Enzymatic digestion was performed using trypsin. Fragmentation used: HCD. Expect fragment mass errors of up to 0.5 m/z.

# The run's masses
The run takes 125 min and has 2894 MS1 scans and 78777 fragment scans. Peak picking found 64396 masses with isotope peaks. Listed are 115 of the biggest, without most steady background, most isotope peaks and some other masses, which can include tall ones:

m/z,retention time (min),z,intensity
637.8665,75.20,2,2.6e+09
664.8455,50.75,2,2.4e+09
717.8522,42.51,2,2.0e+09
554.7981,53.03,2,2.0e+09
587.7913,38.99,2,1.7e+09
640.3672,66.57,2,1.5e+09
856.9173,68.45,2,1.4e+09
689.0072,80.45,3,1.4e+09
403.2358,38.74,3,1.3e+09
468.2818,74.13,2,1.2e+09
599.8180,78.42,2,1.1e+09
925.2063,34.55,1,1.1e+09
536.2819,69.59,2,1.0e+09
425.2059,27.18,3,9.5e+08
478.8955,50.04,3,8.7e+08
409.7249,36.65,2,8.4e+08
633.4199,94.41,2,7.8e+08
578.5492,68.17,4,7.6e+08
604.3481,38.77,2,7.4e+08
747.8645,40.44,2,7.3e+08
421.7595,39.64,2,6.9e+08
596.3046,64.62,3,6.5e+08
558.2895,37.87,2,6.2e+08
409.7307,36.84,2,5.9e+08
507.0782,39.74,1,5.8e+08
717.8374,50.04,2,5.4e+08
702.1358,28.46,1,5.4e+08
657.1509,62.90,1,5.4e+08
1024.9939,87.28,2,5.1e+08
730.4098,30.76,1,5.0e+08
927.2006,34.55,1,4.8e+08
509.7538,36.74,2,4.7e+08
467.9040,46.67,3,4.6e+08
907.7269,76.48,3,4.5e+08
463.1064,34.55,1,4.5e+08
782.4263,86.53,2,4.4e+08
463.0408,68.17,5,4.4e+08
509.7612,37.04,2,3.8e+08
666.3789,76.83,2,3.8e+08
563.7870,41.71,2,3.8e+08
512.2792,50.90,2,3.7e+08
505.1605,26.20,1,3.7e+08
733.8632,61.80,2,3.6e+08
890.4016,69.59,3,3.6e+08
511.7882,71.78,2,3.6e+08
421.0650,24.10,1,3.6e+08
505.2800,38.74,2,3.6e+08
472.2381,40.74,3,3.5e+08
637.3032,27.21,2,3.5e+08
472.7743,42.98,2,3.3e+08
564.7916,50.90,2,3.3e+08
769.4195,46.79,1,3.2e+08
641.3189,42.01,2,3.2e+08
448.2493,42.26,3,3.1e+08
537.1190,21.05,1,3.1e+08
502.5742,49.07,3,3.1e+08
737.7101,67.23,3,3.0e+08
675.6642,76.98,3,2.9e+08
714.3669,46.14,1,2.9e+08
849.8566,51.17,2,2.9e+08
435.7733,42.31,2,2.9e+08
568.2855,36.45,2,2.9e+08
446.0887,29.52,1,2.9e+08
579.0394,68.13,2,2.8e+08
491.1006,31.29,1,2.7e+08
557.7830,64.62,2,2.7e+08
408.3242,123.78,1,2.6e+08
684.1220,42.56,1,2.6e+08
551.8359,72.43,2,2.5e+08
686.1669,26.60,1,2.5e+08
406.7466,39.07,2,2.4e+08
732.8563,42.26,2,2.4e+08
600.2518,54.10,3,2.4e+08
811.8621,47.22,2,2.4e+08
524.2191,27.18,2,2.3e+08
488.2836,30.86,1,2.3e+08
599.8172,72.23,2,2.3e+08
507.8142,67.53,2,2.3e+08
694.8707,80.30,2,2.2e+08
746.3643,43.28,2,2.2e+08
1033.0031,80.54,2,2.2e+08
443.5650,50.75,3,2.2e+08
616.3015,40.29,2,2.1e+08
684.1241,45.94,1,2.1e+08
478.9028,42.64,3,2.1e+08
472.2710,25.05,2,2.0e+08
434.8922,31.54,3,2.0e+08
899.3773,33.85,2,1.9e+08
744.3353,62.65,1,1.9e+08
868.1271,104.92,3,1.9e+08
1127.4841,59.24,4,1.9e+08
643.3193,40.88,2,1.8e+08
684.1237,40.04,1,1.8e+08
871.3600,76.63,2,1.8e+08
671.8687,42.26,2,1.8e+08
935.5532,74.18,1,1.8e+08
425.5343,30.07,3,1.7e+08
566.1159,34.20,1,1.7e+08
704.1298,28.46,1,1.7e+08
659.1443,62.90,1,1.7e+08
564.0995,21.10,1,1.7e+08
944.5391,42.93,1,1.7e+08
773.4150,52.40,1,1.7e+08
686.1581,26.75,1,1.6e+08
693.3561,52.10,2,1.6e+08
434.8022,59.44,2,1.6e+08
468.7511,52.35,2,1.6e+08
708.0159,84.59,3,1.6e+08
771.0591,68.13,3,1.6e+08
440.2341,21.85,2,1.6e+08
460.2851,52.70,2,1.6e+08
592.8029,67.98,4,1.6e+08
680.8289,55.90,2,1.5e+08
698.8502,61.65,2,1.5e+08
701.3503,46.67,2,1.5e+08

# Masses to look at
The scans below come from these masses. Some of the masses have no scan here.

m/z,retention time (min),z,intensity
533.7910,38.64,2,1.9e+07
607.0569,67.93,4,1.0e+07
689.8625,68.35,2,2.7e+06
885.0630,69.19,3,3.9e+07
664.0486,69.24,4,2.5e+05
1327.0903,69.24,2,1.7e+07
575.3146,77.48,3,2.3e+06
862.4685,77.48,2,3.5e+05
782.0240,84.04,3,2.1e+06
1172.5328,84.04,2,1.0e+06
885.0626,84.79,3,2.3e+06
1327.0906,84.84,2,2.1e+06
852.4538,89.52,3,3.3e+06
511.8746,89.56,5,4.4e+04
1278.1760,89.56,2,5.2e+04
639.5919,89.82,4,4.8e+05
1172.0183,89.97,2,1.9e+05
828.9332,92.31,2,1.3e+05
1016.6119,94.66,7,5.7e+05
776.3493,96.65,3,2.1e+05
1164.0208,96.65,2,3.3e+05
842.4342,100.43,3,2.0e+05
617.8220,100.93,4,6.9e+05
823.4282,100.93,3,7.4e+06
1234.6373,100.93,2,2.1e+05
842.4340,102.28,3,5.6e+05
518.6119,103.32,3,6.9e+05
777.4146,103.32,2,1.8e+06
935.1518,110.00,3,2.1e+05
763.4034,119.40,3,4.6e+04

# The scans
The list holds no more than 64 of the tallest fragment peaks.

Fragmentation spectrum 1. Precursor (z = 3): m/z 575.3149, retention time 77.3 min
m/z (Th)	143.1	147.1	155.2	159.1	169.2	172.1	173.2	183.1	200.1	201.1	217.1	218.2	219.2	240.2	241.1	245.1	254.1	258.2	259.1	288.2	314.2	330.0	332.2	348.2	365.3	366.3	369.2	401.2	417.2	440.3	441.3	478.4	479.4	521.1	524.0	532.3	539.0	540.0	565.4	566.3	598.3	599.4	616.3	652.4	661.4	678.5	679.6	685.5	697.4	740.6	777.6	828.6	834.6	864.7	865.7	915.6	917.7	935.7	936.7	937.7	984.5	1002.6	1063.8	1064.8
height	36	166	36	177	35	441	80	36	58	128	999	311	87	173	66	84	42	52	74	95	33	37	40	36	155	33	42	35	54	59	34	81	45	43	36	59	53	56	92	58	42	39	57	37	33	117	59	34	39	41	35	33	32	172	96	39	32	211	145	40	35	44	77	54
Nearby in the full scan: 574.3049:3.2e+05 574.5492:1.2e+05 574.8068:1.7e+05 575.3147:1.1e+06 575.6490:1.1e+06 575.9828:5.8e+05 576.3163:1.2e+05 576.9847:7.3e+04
Peptide: MLSAEEKASVLSLFAK (prob. 0.99)
Peak identities: 217.1 (a2); 935.7 (y9); 864.7 (y8); 147.1 (y1); 365.3 (y3); 936.7 (y9 M+1); 201.1 (y2-NH3); 678.5 (y6); 865.7 (y8 M+1); 565.4 (y5); 245.1 (b2); 478.4 (y4); 1063.8 (y10); 679.6 (y6 M+1); 1064.8 (y10 M+1); 740.6 (y14++); 332.2 (b3); 777.6 (y7); 366.3 (y3 M+1); 314.2 (b3-H2O)

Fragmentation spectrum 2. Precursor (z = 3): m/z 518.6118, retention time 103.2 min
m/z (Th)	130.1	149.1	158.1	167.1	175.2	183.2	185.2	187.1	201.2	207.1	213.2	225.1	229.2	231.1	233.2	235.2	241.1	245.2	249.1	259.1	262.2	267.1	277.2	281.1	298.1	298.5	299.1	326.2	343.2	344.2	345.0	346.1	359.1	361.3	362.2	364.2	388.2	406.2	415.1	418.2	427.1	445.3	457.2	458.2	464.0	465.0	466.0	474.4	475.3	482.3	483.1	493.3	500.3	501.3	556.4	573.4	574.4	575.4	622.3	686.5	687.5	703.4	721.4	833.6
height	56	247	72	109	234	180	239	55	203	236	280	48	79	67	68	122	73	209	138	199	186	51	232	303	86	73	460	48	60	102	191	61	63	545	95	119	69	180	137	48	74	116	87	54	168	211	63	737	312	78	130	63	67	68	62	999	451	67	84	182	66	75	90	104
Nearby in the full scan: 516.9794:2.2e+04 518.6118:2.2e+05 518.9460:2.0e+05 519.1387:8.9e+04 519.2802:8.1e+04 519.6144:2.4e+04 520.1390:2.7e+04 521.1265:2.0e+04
Peptide: EVSFEEFIVLVSR (prob. 0.99)
Peak identities: 573.4 (y5); 474.4 (y4); 361.3 (y3); 574.4 (y5 M+1); 475.3 (y4 M+1); 175.2 (y1); 245.2 (y2-NH3); 201.2 (a2); 262.2 (y2); 686.5 (y6); 445.3 (b4-H2O); 833.6 (y7); 362.2 (y3 M+1); 721.4 (b6); 298.1 (b3-H2O); 229.2 (b2); 687.5 (y6 M+1); 556.4 (y5-NH3)

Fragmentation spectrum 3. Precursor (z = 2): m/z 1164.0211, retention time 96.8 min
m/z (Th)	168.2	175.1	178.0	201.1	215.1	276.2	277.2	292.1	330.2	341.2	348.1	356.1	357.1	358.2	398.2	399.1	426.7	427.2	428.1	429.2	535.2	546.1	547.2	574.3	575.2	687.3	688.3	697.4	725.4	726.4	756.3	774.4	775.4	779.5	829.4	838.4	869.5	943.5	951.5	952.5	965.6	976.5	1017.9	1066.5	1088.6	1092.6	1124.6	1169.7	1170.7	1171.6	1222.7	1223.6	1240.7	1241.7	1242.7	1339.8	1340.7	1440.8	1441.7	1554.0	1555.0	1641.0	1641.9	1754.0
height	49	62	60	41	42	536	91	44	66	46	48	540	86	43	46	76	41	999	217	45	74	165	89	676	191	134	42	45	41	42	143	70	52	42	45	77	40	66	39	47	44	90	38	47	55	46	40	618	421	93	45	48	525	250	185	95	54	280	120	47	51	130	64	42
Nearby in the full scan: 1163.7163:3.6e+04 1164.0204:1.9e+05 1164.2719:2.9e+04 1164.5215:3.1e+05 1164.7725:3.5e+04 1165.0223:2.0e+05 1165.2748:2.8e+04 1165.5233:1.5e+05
Peptide: C[Pyro-carbamidomethyl]DPAFLSITVAPENYMGSDTR (prob. 0.85)
Peak identities: 427.2 (b4); 574.3 (b5); 1169.7 (y10); 356.1 (b3); 276.2 (y2); 1240.7 (y11); 1170.7 (y10 M+1); 1440.8 (y13); 1241.7 (y11 M+1); 428.1 (b4 M+1); 575.2 (b5 M+1); 546.1 (a5); 756.3 (b7-H2O); 687.3 (b6); 1641.0 (y15); 1441.7 (y13 M+1); 1339.8 (y12); 357.1 (b3 M+1); 399.1 (a4); 535.2 (y5); 774.4 (b7); 943.5 (y8); 1641.9 (y15 M+1); 175.1 (y1); 1340.7 (y12 M+1); 1555.0 (y14 M+1); 1223.6 (y11-NH3); 1554.0 (y14); 1092.6 (y20++); 829.4 (y7); 1222.7 (y11-H2O); 688.3 (b6 M+1); 1754.0 (y16); 869.5 (b8-H2O)

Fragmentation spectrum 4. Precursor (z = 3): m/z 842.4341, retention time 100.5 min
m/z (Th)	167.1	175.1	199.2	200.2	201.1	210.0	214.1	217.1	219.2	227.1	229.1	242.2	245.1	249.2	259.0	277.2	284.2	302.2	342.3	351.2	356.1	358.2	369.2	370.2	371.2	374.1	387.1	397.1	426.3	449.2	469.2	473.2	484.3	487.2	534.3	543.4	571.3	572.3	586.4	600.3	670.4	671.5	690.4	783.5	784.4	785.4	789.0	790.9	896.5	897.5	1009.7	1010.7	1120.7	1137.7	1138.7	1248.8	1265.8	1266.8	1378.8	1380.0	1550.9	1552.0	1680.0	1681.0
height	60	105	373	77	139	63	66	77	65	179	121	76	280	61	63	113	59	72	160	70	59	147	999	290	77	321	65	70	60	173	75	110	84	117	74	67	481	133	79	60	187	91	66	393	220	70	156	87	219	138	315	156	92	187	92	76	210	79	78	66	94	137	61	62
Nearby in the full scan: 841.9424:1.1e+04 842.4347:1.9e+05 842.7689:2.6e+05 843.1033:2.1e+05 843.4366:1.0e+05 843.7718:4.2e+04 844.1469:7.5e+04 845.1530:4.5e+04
Peptide: ILDEEVFEGDIQQLLLVSDH[Carbamidomethyl]R (prob. 0.90)
Peak identities: 369.2 (y2); 571.3 (y4); 783.5 (y6); 199.2 (a2); 1009.7 (y8); 370.2 (y2 M+1); 784.4 (y6 M+1); 896.5 (y7); 1265.8 (y10); 1137.7 (y9); 670.4 (y5); 227.1 (b2); 342.3 (b3); 1010.7 (y8 M+1); 897.5 (y7 M+1); 572.3 (y4 M+1); 175.1 (y1); 1550.9 (y13); 1138.7 (y9 M+1); 1120.7 (y9-NH3); 671.5 (y5 M+1); 484.3 (y3); 1266.8 (y10 M+1); 1378.8 (y11); 1248.8 (y10-NH3); 351.2 (y2-H2O); 1380.0 (y11 M+1); 1681.0 (y14 M+1); 1680.0 (y14); 600.3 (b5)

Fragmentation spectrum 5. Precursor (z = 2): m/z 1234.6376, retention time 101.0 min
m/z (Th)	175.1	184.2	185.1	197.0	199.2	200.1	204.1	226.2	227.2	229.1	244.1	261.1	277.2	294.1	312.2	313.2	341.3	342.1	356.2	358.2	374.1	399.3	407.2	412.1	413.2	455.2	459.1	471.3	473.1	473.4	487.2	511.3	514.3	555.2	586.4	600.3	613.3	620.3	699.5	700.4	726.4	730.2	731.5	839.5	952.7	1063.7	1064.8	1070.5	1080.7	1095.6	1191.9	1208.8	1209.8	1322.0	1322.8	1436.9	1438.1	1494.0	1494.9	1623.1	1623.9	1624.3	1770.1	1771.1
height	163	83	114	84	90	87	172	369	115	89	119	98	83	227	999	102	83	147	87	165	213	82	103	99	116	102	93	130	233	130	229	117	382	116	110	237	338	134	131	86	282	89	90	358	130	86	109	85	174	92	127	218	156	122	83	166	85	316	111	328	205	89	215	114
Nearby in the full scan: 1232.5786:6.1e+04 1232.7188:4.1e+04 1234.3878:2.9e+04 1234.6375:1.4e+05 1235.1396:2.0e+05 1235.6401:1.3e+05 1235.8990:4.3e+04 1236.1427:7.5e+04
Relative to scan 4, this peptide measures about 57.02 Da lighter. Recurring here: scan 4's b3, b5 and y1. Shifted by that mass: scan 4's y2 to 312.2, y4 to 514.3, y5 to 613.3, y6 to 726.4, y7 to 839.5.
Peptide: ILDEEVFEGDIQQLLLVSDHR (prob. 0.99)
Peak identities: 312.2 (y2); 514.3 (y4); 839.5 (y7); 613.3 (y5); 1623.1 (y14); 1494.0 (y13); 726.4 (y6); 600.3 (b5); 294.1 (y2-H2O); 1208.8 (y10); 1770.1 (y15); 1623.9 (y14 M+1); 1080.7 (y9); 1436.9 (y12); 175.1 (y1); 1209.8 (y10 M+1); 342.1 (b3); 699.5 (b6); 952.7 (y8); 471.3 (b4); 1322.0 (y11); 1771.1 (y15 M+1); 1494.9 (y13 M+1); 199.2 (a2); 1063.7 (y9-NH3); 1438.1 (y12 M+1); 1322.8 (y11 M+1)

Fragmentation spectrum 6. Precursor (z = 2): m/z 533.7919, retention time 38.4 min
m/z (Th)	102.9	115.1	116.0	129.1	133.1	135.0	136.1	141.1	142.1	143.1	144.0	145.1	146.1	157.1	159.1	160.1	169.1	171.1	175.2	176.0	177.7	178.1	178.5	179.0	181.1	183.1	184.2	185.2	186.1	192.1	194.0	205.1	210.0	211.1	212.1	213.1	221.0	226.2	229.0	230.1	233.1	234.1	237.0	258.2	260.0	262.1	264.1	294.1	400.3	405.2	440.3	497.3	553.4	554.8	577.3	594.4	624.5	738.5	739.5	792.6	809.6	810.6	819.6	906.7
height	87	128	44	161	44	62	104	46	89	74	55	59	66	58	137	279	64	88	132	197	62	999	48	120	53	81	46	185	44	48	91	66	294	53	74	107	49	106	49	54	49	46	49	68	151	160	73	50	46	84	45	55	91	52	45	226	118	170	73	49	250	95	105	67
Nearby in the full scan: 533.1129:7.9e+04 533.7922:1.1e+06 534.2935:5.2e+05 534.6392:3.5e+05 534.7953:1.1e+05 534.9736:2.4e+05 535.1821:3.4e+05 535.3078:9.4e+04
Peptide: GAEALKGAH[Carbamidomethyl]R (prob. 0.35)
Peak identities: 809.6 (y7); 738.5 (y6); 129.1 (b2); 175.2 (y1); 810.6 (y7 M+1); 553.4 (b6-NH3); 405.2 (y7++); 739.5 (y6 M+1); 258.2 (b3); 157.1 (y1-H2O); 497.3 (y4); 230.1 (a3); 792.6 (y7-NH3); 440.3 (y3)

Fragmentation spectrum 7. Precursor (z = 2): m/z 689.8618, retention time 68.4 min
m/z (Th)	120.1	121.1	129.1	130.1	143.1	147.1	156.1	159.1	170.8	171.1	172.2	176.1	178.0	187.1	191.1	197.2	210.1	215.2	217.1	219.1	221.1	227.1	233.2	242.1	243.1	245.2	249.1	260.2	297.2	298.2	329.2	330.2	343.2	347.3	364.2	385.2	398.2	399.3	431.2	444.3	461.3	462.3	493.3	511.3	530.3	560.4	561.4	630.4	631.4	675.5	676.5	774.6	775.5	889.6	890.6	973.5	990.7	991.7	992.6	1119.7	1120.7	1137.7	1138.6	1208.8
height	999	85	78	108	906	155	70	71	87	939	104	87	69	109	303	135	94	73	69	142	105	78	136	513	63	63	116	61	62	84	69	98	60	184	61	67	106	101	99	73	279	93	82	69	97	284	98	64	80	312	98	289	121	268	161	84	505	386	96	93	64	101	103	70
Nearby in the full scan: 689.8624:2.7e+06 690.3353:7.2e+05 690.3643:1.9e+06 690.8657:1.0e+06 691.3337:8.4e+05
Peptide: GLAFTDVDVNSIK (prob. 0.99)
Peak identities: 120.1 (immonium F); 171.1 (b2); 143.1 (a2); 242.1 (b3); 990.7 (y9); 991.7 (y9 M+1); 675.5 (y6); 774.6 (y7); 560.4 (y5); 461.3 (y4); 889.6 (y8); 347.3 (y3); 890.6 (y8 M+1); 147.1 (y1); 775.5 (y7 M+1); 130.1 (y1-NH3); 1137.7 (y10); 676.5 (y6 M+1); 561.4 (y5 M+1); 1119.7 (b11 or y10-H2O); 973.5 (y9-NH3); 129.1 (y1-H2O); 444.3 (y4-NH3); 1208.8 (y11); 260.2 (y2)

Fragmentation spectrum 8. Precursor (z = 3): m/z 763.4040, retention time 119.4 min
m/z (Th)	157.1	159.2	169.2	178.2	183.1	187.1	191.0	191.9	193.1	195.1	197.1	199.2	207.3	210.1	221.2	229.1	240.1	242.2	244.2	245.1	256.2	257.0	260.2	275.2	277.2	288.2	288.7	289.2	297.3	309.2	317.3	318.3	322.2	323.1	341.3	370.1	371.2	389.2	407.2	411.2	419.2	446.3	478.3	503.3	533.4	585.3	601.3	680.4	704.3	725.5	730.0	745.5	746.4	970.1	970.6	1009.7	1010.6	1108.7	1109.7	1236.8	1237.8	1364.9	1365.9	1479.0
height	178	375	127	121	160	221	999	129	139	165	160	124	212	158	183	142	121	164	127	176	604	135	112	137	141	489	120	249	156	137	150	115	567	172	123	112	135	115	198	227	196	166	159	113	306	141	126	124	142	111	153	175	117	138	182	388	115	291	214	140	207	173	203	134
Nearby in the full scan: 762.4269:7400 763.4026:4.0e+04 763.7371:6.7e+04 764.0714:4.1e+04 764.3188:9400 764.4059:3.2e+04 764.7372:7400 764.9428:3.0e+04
Peptide: not identified

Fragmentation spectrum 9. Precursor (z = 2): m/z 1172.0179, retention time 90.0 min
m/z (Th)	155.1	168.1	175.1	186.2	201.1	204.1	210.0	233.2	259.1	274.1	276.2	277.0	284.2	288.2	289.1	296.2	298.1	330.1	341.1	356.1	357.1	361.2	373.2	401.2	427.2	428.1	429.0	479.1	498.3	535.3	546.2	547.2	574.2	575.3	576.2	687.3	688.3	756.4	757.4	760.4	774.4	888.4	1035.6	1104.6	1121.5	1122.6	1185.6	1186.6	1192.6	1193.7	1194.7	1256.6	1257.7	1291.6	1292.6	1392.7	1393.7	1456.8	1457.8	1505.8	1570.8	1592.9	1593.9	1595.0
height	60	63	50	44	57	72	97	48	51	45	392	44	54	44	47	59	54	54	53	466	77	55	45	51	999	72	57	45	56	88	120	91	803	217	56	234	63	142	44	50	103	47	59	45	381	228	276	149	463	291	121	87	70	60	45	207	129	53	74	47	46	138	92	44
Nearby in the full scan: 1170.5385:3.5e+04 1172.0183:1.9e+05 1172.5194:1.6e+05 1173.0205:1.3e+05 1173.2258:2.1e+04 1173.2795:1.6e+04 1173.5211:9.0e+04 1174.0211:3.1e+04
Against scan 3, this peptide measures about 15.99 Da heavier. The peaks in common include scan 3's b3, b4, b5, b6, b7, y1, y2 and y5. Moved by the same mass: scan 3's y10 to 1185.6, y11 to 1256.6, y13 to 1456.8.
Peptide: C[Pyro-carbamidomethyl]DPAFLSITVAPENYM[Oxidation]GSDTR (prob. 0.70)
Peak identities: 427.2 (b4); 574.2 (b5); 356.1 (b3); 276.2 (y2); 1185.6 (y10); 687.3 (b6); 575.3 (b5 M+1); 1186.6 (y10 M+1); 756.4 (b7-H2O); 546.2 (a5); 774.4 (b7); 535.3 (y5); 1256.6 (y11); 357.1 (b3 M+1); 428.1 (b4 M+1); 1257.7 (y11 M+1); 688.3 (b6 M+1); 1456.8 (y13); 259.1 (b2); 175.1 (y1); 373.2 (y3-H2O); 757.4 (b7-H2O M+1)

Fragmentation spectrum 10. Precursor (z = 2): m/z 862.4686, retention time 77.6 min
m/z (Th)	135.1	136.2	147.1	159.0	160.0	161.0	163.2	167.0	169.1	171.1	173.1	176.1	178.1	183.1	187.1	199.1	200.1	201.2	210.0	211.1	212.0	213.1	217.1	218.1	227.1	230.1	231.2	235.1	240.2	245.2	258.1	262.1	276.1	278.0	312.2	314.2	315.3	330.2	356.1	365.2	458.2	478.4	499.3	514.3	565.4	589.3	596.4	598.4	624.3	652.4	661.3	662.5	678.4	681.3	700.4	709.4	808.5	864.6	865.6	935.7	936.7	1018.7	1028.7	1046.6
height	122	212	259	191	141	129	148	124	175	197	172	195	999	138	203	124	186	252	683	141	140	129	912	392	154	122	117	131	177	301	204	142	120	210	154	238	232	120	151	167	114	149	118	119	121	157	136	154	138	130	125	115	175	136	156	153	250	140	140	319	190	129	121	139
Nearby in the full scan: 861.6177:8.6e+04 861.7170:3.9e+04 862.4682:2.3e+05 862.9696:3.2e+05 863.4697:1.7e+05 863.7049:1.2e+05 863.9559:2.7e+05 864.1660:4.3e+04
The same neutral mass as scan 1, in a different charge state and at about the same time. Shared peaks include that scan's b2, y1, y3, y4, y5, y6, y8 and y9.
Peptide: MLSAEEKASVLSLFAK (prob. 0.99)
Peak identities: 217.1 (a2); 935.7 (y9); 245.2 (b2); 147.1 (y1); 314.2 (b3-H2O); 936.7 (y9 M+1); 200.1 (y2-H2O); 678.4 (y6); 365.2 (y3); 227.1 (b2-H2O); 478.4 (y4); 864.6 (y8); 1046.6 (y10-NH3 or b10); 661.3 (b6); 565.4 (y5); 514.3 (b5-H2O)

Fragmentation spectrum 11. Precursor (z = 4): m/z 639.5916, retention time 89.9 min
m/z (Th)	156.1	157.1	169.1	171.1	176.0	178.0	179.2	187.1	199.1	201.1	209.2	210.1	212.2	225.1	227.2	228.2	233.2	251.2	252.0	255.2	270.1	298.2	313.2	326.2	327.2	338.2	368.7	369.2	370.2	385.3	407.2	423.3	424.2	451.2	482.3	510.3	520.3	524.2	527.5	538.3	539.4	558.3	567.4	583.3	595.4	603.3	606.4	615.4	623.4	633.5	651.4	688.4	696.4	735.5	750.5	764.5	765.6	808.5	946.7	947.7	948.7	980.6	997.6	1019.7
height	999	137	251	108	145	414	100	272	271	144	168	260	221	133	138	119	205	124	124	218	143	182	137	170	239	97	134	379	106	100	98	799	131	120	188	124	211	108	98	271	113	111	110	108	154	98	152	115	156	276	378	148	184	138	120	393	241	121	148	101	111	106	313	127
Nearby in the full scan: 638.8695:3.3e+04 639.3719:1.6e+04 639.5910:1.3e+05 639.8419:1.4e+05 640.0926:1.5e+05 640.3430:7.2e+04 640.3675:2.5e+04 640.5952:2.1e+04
Peptide: LLSHSLLVTLAC[Carbamidomethyl]HLPNDFTPAVH (prob. 0.99)
Peak identities: 156.1 (y1); 423.3 (y4); 764.5 (b7); 651.4 (b6); 997.6 (y9); 633.5 (b6-H2O); 538.3 (b5); 765.6 (b7 M+1); 255.2 (y2); 520.3 (b5-H2O); 326.2 (y3); 209.2 (b2-H2O); 227.2 (b2); 424.2 (y4 M+1); 451.2 (b4)

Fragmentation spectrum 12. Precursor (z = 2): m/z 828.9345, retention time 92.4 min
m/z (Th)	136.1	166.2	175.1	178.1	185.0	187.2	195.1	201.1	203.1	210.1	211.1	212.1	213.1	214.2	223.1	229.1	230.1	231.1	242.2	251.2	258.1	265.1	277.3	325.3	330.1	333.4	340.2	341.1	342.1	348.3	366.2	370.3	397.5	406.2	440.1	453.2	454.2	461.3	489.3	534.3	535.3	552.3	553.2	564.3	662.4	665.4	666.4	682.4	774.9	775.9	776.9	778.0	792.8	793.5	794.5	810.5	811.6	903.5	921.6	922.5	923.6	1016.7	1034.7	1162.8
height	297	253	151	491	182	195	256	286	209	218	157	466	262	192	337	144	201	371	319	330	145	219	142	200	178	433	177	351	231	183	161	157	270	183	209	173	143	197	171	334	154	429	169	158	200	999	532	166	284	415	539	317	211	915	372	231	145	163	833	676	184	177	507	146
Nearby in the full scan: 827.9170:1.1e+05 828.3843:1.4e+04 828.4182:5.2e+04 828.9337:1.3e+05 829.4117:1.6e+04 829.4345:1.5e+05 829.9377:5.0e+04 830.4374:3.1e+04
Peptide: HLDSVLQQLQTEVF (prob. 0.99)
Peak identities: 665.4 (b6); 793.5 (b7); 921.6 (b8); 666.4 (b6 M+1); 1034.7 (b9); 552.3 (b5); 794.5 (b7 M+1); 223.1 (a2); 534.3 (b5-H2O); 251.2 (b2); 166.2 (y1); 265.1 (y2); 461.3 (b8++); 348.3 (b3-H2O); 1016.7 (b9-H2O); 453.2 (b4); 553.2 (b5 M+1); 903.5 (b8-H2O); 366.2 (b3); 535.3 (b5-H2O M+1); 1162.8 (b10)

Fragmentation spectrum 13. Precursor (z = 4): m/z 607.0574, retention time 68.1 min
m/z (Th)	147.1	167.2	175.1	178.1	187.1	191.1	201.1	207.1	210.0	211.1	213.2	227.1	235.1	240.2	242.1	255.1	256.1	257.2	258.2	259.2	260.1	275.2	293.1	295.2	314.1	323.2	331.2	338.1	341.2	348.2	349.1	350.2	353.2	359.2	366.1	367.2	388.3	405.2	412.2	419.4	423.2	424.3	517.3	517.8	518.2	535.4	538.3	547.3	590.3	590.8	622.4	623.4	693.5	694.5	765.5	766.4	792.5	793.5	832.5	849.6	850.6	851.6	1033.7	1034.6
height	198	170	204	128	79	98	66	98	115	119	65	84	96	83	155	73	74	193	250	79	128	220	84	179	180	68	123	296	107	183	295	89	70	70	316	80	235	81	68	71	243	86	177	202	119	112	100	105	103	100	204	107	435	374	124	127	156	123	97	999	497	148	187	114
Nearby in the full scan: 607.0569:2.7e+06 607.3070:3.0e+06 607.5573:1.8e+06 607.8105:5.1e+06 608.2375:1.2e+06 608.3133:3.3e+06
Peptide: C[Carbamidomethyl]VVTAEDGTQSEATVNVKIFQK at M+1 (prob. 0.30)
Peak identities: 258.2 (y2-NH3); 275.2 (y2); 147.1 (y1); 1033.7 (y19++); 517.3 (y4-H2O); 242.1 (b2-H2O); 260.1 (b2); 331.2 (a3); 535.4 (y4); 341.2 (b3-H2O); 405.2 (y3-NH3); 359.2 (b3)

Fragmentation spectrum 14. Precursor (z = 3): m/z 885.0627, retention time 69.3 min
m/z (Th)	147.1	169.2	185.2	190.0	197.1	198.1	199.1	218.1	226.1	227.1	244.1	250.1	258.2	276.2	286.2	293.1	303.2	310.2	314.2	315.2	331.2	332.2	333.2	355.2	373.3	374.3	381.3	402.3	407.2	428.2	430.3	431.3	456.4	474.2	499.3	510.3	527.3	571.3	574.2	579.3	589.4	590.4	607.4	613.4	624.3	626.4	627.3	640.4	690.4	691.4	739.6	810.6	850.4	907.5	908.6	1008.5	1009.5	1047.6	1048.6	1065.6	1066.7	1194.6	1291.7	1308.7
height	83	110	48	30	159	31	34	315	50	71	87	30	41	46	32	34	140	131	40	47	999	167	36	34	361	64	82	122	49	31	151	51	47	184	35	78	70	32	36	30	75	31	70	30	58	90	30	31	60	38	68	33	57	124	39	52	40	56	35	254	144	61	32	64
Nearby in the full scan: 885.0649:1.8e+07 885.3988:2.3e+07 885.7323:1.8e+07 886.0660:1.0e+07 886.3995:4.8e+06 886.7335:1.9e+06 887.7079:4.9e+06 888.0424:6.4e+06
Peptide: C[Carbamidomethyl]GLVPVLAENYENEGTGC[Carbamidomethyl]TDTPEK (prob. 0.99)
Peak identities: 331.2 (b3); 373.3 (y3); 218.1 (b2); 1065.6 (y10); 474.2 (y4); 430.3 (b4); 1066.7 (y10 M+1); 303.2 (a3); 907.5 (y8); 402.3 (a4); 626.4 (b6); 147.1 (y1); 589.4 (y5); 527.3 (b5); 739.6 (b7); 1308.7 (y12); 374.3 (y3 M+1); 1194.6 (y11); 690.4 (y6); 850.4 (y7); 1047.6 (y10-H2O); 1008.5 (y9); 431.3 (b4 M+1); 456.4 (y4-H2O); 276.2 (y2); 258.2 (y2-H2O); 1009.5 (y9 M+1); 908.6 (y8 M+1); 1048.6 (y10-H2O M+1); 499.3 (a5); 355.2 (y3-H2O); 810.6 (b8); 571.3 (y5-H2O); 590.4 (y5 M+1); 190.0 (a2); 627.3 (b6 M+1)

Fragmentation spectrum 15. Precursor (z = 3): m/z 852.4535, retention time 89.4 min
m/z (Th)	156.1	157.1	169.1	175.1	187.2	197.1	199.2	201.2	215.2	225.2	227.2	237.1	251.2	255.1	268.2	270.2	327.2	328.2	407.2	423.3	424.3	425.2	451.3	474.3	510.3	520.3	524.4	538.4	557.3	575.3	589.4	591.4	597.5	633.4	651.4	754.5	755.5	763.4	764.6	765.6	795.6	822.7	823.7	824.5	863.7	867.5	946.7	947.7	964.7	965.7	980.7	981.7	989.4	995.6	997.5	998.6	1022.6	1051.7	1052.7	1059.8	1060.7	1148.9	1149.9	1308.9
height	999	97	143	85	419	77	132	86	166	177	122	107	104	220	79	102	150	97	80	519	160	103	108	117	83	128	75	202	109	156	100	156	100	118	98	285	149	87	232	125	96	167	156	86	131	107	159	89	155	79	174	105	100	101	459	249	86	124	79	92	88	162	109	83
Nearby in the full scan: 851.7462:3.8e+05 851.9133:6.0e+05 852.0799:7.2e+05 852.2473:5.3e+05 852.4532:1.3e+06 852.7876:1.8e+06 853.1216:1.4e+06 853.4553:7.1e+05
Same neutral mass as scan 11, in a different charge state. Recurring here: that scan's b4, b5, b6, b7, y1, y2, y4 and y9.
Peptide: LLSHSLLVTLAC[Carbamidomethyl]HLPNDFTPAVH (prob. 0.99)
Peak identities: 156.1 (y1); 423.3 (y4); 997.5 (y9); 998.6 (y9 M+1); 764.6 (b7); 255.1 (y2); 538.4 (b5); 1148.9 (b11); 424.3 (y4 M+1); 946.7 (b9-H2O); 575.3 (b11++); 964.7 (b9); 199.2 (a2); 863.7 (b8); 765.6 (b7 M+1); 227.2 (b2); 633.4 (b6-H2O); 1149.9 (b11 M+1); 451.3 (b4); 237.1 (y2-H2O); 651.4 (b6); 1059.8 (b10-H2O); 947.7 (b9-H2O M+1); 1308.9 (b12); 965.7 (b9 M+1); 524.4 (y5)

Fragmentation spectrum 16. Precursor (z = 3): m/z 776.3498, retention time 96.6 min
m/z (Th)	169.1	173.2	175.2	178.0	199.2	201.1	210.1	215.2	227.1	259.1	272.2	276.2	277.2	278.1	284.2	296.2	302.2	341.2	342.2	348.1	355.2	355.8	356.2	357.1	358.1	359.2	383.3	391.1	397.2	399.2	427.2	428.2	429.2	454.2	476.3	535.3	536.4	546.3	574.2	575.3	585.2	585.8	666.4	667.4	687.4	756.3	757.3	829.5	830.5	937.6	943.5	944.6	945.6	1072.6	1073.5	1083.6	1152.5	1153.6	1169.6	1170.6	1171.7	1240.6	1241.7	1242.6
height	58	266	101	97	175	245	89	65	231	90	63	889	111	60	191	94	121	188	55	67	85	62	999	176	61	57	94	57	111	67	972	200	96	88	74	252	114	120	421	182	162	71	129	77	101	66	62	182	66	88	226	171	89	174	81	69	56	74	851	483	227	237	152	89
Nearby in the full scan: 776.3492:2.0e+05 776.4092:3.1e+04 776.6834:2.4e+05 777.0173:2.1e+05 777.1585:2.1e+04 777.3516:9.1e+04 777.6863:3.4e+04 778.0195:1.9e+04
Same neutral mass as scan 3, at another charge and at about the same time. The peaks in common include that scan's b6, y1, y2, y5, y7, y8, y10 and y11.
Peptide: C[Pyro-carbamidomethyl]DPAFLSITVAPENYMGSDTR (prob. 0.70)
Peak identities: 356.2 (b3); 427.2 (b4); 276.2 (y2); 1169.6 (y10); 1170.6 (y10 M+1); 574.2 (b5); 535.3 (y5); 1240.6 (y11); 943.5 (y8); 428.2 (b4 M+1); 829.5 (y7); 575.3 (b5 M+1); 357.1 (b3 M+1); 1072.6 (y9); 944.6 (y8 M+1); 585.2 (y10++); 1241.7 (y11 M+1); 666.4 (y6); 546.3 (a5); 536.4 (y5 M+1); 687.4 (b6); 175.2 (y1); 259.1 (b2); 1073.5 (y9 M+1); 1083.6 (y20-H2O++); 399.2 (a4); 830.5 (y7 M+1); 756.3 (b7-H2O); 1152.5 (y10-NH3)

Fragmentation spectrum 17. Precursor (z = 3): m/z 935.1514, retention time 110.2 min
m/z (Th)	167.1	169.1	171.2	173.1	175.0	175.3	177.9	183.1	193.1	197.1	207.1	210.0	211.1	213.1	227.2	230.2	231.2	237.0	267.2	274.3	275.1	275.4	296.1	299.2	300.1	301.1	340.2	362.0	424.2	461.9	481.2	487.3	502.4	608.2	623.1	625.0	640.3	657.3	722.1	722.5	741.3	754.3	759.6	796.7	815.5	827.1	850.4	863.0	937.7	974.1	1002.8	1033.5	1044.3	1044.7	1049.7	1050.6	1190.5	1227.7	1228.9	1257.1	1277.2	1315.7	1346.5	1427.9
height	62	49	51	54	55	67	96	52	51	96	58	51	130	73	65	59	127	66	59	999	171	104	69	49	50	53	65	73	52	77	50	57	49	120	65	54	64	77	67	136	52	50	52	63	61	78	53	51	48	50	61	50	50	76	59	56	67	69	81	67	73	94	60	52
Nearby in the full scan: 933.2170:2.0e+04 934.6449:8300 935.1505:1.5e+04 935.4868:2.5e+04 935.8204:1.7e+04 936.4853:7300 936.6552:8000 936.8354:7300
Peptide: no peptide assigned

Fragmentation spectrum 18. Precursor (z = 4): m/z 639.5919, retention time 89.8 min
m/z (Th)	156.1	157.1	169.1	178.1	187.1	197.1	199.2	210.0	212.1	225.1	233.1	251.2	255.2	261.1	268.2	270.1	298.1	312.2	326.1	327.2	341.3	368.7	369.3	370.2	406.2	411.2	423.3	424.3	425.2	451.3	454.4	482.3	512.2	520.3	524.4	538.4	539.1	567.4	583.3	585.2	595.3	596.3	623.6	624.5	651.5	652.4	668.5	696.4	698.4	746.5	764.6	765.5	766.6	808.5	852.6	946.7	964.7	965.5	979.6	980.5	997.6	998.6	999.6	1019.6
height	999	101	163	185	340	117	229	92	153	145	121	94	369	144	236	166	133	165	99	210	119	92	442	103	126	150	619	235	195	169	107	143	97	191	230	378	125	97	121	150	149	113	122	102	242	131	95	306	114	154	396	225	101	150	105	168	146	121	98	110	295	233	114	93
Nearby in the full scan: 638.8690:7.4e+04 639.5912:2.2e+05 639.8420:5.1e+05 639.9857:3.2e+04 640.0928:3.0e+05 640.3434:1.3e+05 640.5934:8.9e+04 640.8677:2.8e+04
The same neutral mass as scan 15, in a different charge state and at about the same time. Shared peaks include scan 15's b6, b7, b9, y1, y2, y4, y5 and y9.
Peptide: LLSHSLLVTLAC[Carbamidomethyl]HLPNDFTPAVH (prob. 0.99)
Peak identities: 156.1 (y1); 423.3 (y4); 764.6 (b7); 538.4 (b5); 255.2 (y2); 997.6 (y9); 651.5 (b6); 424.3 (y4 M+1); 998.6 (y9 M+1); 524.4 (y5); 199.2 (a2); 765.5 (b7 M+1); 451.3 (b4); 946.7 (b9-H2O); 964.7 (b9); 652.4 (b6 M+1); 980.5 (y9-NH3); 326.1 (y3 or b6++); 979.6 (y9-H2O)

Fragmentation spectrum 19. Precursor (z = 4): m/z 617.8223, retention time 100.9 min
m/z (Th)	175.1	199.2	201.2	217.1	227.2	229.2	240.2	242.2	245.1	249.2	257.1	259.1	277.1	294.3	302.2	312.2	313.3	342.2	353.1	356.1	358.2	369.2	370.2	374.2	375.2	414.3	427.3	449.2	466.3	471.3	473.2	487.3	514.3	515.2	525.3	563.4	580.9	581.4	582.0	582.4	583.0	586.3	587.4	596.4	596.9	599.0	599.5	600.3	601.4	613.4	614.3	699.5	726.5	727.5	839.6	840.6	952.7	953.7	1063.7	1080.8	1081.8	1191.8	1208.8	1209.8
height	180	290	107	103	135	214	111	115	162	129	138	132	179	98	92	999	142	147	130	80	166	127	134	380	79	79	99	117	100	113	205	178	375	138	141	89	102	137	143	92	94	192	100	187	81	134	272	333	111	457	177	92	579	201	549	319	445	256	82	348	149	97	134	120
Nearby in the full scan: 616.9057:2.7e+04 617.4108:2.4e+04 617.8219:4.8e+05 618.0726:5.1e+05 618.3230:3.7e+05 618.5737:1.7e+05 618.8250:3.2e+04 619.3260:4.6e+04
The same neutral mass as scan 5, at another charge and at about the same time. Recurring here: scan 5's y2, y4, y5, y6, y7, y8, y9 and y10.
Peptide: ILDEEVFEGDIQQLLLVSDHR (prob. 0.99)
Peak identities: 312.2 (y2); 726.5 (y6); 839.6 (y7); 613.4 (y5); 952.7 (y8); 514.3 (y4); 1080.8 (y9); 600.3 (b5); 840.6 (y7 M+1); 199.2 (a2); 953.7 (y8 M+1); 727.5 (y6 M+1); 175.1 (y1); 614.3 (y5 M+1); 1081.8 (y9 M+1); 342.2 (b3); 515.2 (y4 M+1); 227.2 (b2); 1208.8 (y10); 1209.8 (y10 M+1); 471.3 (b4); 601.4 (b5 M+1); 427.3 (y3); 294.3 (y2-H2O); 699.5 (b6)

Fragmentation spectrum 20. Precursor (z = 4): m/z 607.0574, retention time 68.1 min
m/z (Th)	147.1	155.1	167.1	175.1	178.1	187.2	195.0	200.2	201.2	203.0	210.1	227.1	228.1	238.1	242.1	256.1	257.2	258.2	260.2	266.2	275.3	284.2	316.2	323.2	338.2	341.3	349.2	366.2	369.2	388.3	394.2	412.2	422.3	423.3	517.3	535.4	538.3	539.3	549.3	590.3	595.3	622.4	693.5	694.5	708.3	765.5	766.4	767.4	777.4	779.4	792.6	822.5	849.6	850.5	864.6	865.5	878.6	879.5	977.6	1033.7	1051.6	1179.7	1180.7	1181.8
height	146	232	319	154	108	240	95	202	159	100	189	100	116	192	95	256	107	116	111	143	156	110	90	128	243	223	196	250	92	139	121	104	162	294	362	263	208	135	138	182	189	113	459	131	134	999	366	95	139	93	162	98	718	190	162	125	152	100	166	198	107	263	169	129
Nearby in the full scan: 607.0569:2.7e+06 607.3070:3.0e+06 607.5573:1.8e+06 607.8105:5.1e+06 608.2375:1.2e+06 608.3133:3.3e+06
Peptide: not identified

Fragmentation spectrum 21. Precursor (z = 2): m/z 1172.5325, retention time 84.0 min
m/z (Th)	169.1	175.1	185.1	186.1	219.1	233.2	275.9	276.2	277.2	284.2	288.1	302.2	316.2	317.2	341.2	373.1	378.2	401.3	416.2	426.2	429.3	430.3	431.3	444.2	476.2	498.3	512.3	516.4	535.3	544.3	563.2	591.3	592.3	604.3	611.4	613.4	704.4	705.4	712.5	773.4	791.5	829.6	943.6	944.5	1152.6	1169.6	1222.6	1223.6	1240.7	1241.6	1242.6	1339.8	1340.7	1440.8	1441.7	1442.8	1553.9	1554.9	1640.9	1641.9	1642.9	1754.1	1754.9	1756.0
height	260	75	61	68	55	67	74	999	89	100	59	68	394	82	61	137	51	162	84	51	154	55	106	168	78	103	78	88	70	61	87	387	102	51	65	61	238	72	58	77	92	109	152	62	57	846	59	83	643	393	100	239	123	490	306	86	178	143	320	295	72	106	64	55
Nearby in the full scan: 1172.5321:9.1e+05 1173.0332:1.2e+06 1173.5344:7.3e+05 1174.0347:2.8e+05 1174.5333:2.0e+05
Compared with scan 3, the neutral mass is about 17.02 Da heavier. The peaks in common include that scan's y8, y10, y11, y12, y13, y14, y15 and y16. Shifted by that mass: that scan's b3 to 373.1, b4 to 444.2, b5 to 591.3, b6 to 704.4, b7 to 791.5.
Peptide: C[Carbamidomethyl]DPAFLSITVAPENYMGSDTR (prob. 0.99)
Peak identities: 276.2 (b2 or y2); 1169.6 (y10); 1240.7 (y11); 1440.8 (y13); 1241.6 (y11 M+1); 591.3 (b5); 1640.9 (y15); 1441.7 (y13 M+1); 1641.9 (y15 M+1); 1339.8 (y12); 704.4 (b6); 1553.9 (y14); 444.2 (b4); 943.6 (y8); 1554.9 (y14 M+1); 373.1 (b3); 1340.7 (y12 M+1); 829.6 (y7); 1754.1 (y16); 592.3 (b5 M+1); 791.5 (b7); 563.2 (a5); 416.2 (a4); 1223.6 (y11-NH3); 773.4 (b7-H2O); 705.4 (b6 M+1); 535.3 (y5); 1754.9 (y16 M+1); 944.5 (y8 M+1); 1222.6 (y11-H2O); 1152.6 (y10-NH3); 426.2 (b4-H2O)

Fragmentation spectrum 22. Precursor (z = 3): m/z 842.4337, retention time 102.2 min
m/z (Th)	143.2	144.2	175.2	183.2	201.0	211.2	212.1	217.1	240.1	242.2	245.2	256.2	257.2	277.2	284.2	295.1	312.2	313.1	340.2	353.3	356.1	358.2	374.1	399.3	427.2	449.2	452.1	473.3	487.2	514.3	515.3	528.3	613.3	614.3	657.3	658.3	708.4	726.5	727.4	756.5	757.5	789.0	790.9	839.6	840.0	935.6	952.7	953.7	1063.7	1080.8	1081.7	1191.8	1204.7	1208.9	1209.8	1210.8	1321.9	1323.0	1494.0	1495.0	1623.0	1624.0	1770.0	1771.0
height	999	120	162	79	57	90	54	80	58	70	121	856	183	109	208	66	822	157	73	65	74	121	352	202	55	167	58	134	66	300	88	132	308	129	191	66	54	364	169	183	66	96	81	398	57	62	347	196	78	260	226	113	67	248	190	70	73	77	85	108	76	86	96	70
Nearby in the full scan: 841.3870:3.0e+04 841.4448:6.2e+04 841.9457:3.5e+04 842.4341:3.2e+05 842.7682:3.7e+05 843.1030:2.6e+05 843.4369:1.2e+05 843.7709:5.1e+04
Relative to scan 5, the neutral mass is about 57.02 Da heavier. Shared peaks include that scan's y7, y8, y9, y10, y11, y13, y14 and y15. Shifted by that mass: scan 5's b3 to 399.3, b4 to 528.3, b5 to 657.3, b6 to 756.5.
Peptide: [Carbamidomethyl]-ILDEEVFEGDIQQLLLVSDHR (prob. 0.75)
Peak identities: 143.2 (a1); 256.2 (a2); 312.2 (y2); 839.6 (y7); 726.5 (y6); 952.7 (y8); 613.3 (y5); 514.3 (y4); 1080.8 (y9); 1208.9 (y10); 1081.7 (y9 M+1); 284.2 (b2); 399.3 (b3); 953.7 (y8 M+1); 657.3 (b5); 1209.8 (y10 M+1); 756.5 (b6); 727.4 (y6 M+1); 175.2 (y1); 528.3 (b4); 614.3 (y5 M+1); 1191.8 (y10-NH3); 1770.0 (y15); 515.3 (y4 M+1); 1624.0 (y14 M+1); 1494.0 (y13); 1063.7 (y9-NH3); 1623.0 (y14); 1321.9 (y11); 1771.0 (y15 M+1); 1204.7 (b10); 295.1 (y2-NH3); 757.5 (b6 M+1); 658.3 (b5 M+1); 427.2 (y3); 708.4 (y6-H2O)

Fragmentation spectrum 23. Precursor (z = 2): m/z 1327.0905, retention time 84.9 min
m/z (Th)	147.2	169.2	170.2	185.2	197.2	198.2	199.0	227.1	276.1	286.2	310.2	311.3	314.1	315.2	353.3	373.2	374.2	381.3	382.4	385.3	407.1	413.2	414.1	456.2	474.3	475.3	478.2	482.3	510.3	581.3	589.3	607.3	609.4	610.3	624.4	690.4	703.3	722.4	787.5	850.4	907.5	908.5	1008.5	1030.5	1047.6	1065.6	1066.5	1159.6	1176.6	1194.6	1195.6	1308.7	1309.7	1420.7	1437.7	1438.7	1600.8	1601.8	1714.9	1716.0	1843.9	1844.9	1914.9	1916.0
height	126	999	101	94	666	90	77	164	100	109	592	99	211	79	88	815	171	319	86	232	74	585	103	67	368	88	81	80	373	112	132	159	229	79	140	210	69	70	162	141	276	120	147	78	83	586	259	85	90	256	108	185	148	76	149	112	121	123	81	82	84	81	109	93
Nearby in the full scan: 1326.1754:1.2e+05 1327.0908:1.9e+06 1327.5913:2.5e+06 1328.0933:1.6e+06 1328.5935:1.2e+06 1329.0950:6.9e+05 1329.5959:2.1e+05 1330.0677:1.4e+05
The same neutral mass as scan 14, at another charge, but 16 min later. The peaks in common include scan 14's y5, y6, y7, y8, y9, y10, y11 and y12.
Peptide: C[Carbamidomethyl]GLVPVLAENYENEGTGC[Carbamidomethyl]TDTPEK (prob. 0.99)
Peak identities: 373.2 (y3); 1065.6 (y10); 474.3 (y4); 907.5 (y8); 1066.5 (y10 M+1); 1194.6 (y11); 609.4 (b6-NH3); 690.4 (y6); 1308.7 (y12); 374.2 (y3 M+1); 1437.7 (y13); 1309.7 (y12 M+1); 1008.5 (y9); 850.4 (y7); 589.3 (y5); 147.2 (y1); 1601.8 (y14 M+1); 1600.8 (y14); 908.5 (y8 M+1); 1438.7 (y13 M+1); 1914.9 (y17); 1195.6 (y11 M+1); 276.1 (y2); 1916.0 (y17 M+1); 1176.6 (y11-H2O); 475.3 (y4 M+1); 1843.9 (y16); 1047.6 (y10-H2O); 1716.0 (y15 M+1); 1714.9 (y15); 1844.9 (y16 M+1); 610.3 (b6-NH3 M+1); 1420.7 (y13-NH3); 722.4 (b7-NH3); 456.2 (y4-H2O)

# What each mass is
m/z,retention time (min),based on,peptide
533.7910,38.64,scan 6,GAEALKGAH[Carbamidomethyl]R (only a guess)
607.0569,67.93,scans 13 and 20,C[Carbamidomethyl]VVTAEDGTQSEATVNVKIFQK at M+1 (only a guess)
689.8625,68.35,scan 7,GLAFTDVDVNSIK
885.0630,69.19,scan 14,C[Carbamidomethyl]GLVPVLAENYENEGTGC[Carbamidomethyl]TDTPEK
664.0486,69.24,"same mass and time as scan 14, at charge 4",C[Carbamidomethyl]GLVPVLAENYENEGTGC[Carbamidomethyl]TDTPEK
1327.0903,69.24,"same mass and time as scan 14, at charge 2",C[Carbamidomethyl]GLVPVLAENYENEGTGC[Carbamidomethyl]TDTPEK
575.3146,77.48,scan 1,MLSAEEKASVLSLFAK
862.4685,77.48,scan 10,MLSAEEKASVLSLFAK
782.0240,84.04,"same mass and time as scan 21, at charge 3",C[Carbamidomethyl]DPAFLSITVAPENYMGSDTR
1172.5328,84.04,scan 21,C[Carbamidomethyl]DPAFLSITVAPENYMGSDTR
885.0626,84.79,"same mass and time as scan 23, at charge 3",C[Carbamidomethyl]GLVPVLAENYENEGTGC[Carbamidomethyl]TDTPEK
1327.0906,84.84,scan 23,C[Carbamidomethyl]GLVPVLAENYENEGTGC[Carbamidomethyl]TDTPEK
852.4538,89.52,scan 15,LLSHSLLVTLAC[Carbamidomethyl]HLPNDFTPAVH
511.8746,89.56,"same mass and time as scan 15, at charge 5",LLSHSLLVTLAC[Carbamidomethyl]HLPNDFTPAVH
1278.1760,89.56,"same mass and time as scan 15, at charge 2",LLSHSLLVTLAC[Carbamidomethyl]HLPNDFTPAVH
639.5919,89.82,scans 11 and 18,LLSHSLLVTLAC[Carbamidomethyl]HLPNDFTPAVH
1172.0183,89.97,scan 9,C[Pyro-carbamidomethyl]DPAFLSITVAPENYM[Oxidation]GSDTR (uncertain)
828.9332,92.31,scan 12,HLDSVLQQLQTEVF
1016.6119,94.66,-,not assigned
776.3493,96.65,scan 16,C[Pyro-carbamidomethyl]DPAFLSITVAPENYMGSDTR (uncertain)
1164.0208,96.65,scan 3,C[Pyro-carbamidomethyl]DPAFLSITVAPENYMGSDTR
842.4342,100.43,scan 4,ILDEEVFEGDIQQLLLVSDH[Carbamidomethyl]R
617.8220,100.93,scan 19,ILDEEVFEGDIQQLLLVSDHR
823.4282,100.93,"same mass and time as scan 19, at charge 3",ILDEEVFEGDIQQLLLVSDHR
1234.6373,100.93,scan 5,ILDEEVFEGDIQQLLLVSDHR
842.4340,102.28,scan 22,[Carbamidomethyl]-ILDEEVFEGDIQQLLLVSDHR (uncertain)
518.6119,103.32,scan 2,EVSFEEFIVLVSR
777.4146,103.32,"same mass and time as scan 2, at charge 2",EVSFEEFIVLVSR
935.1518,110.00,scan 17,not assigned
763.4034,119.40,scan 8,not assigned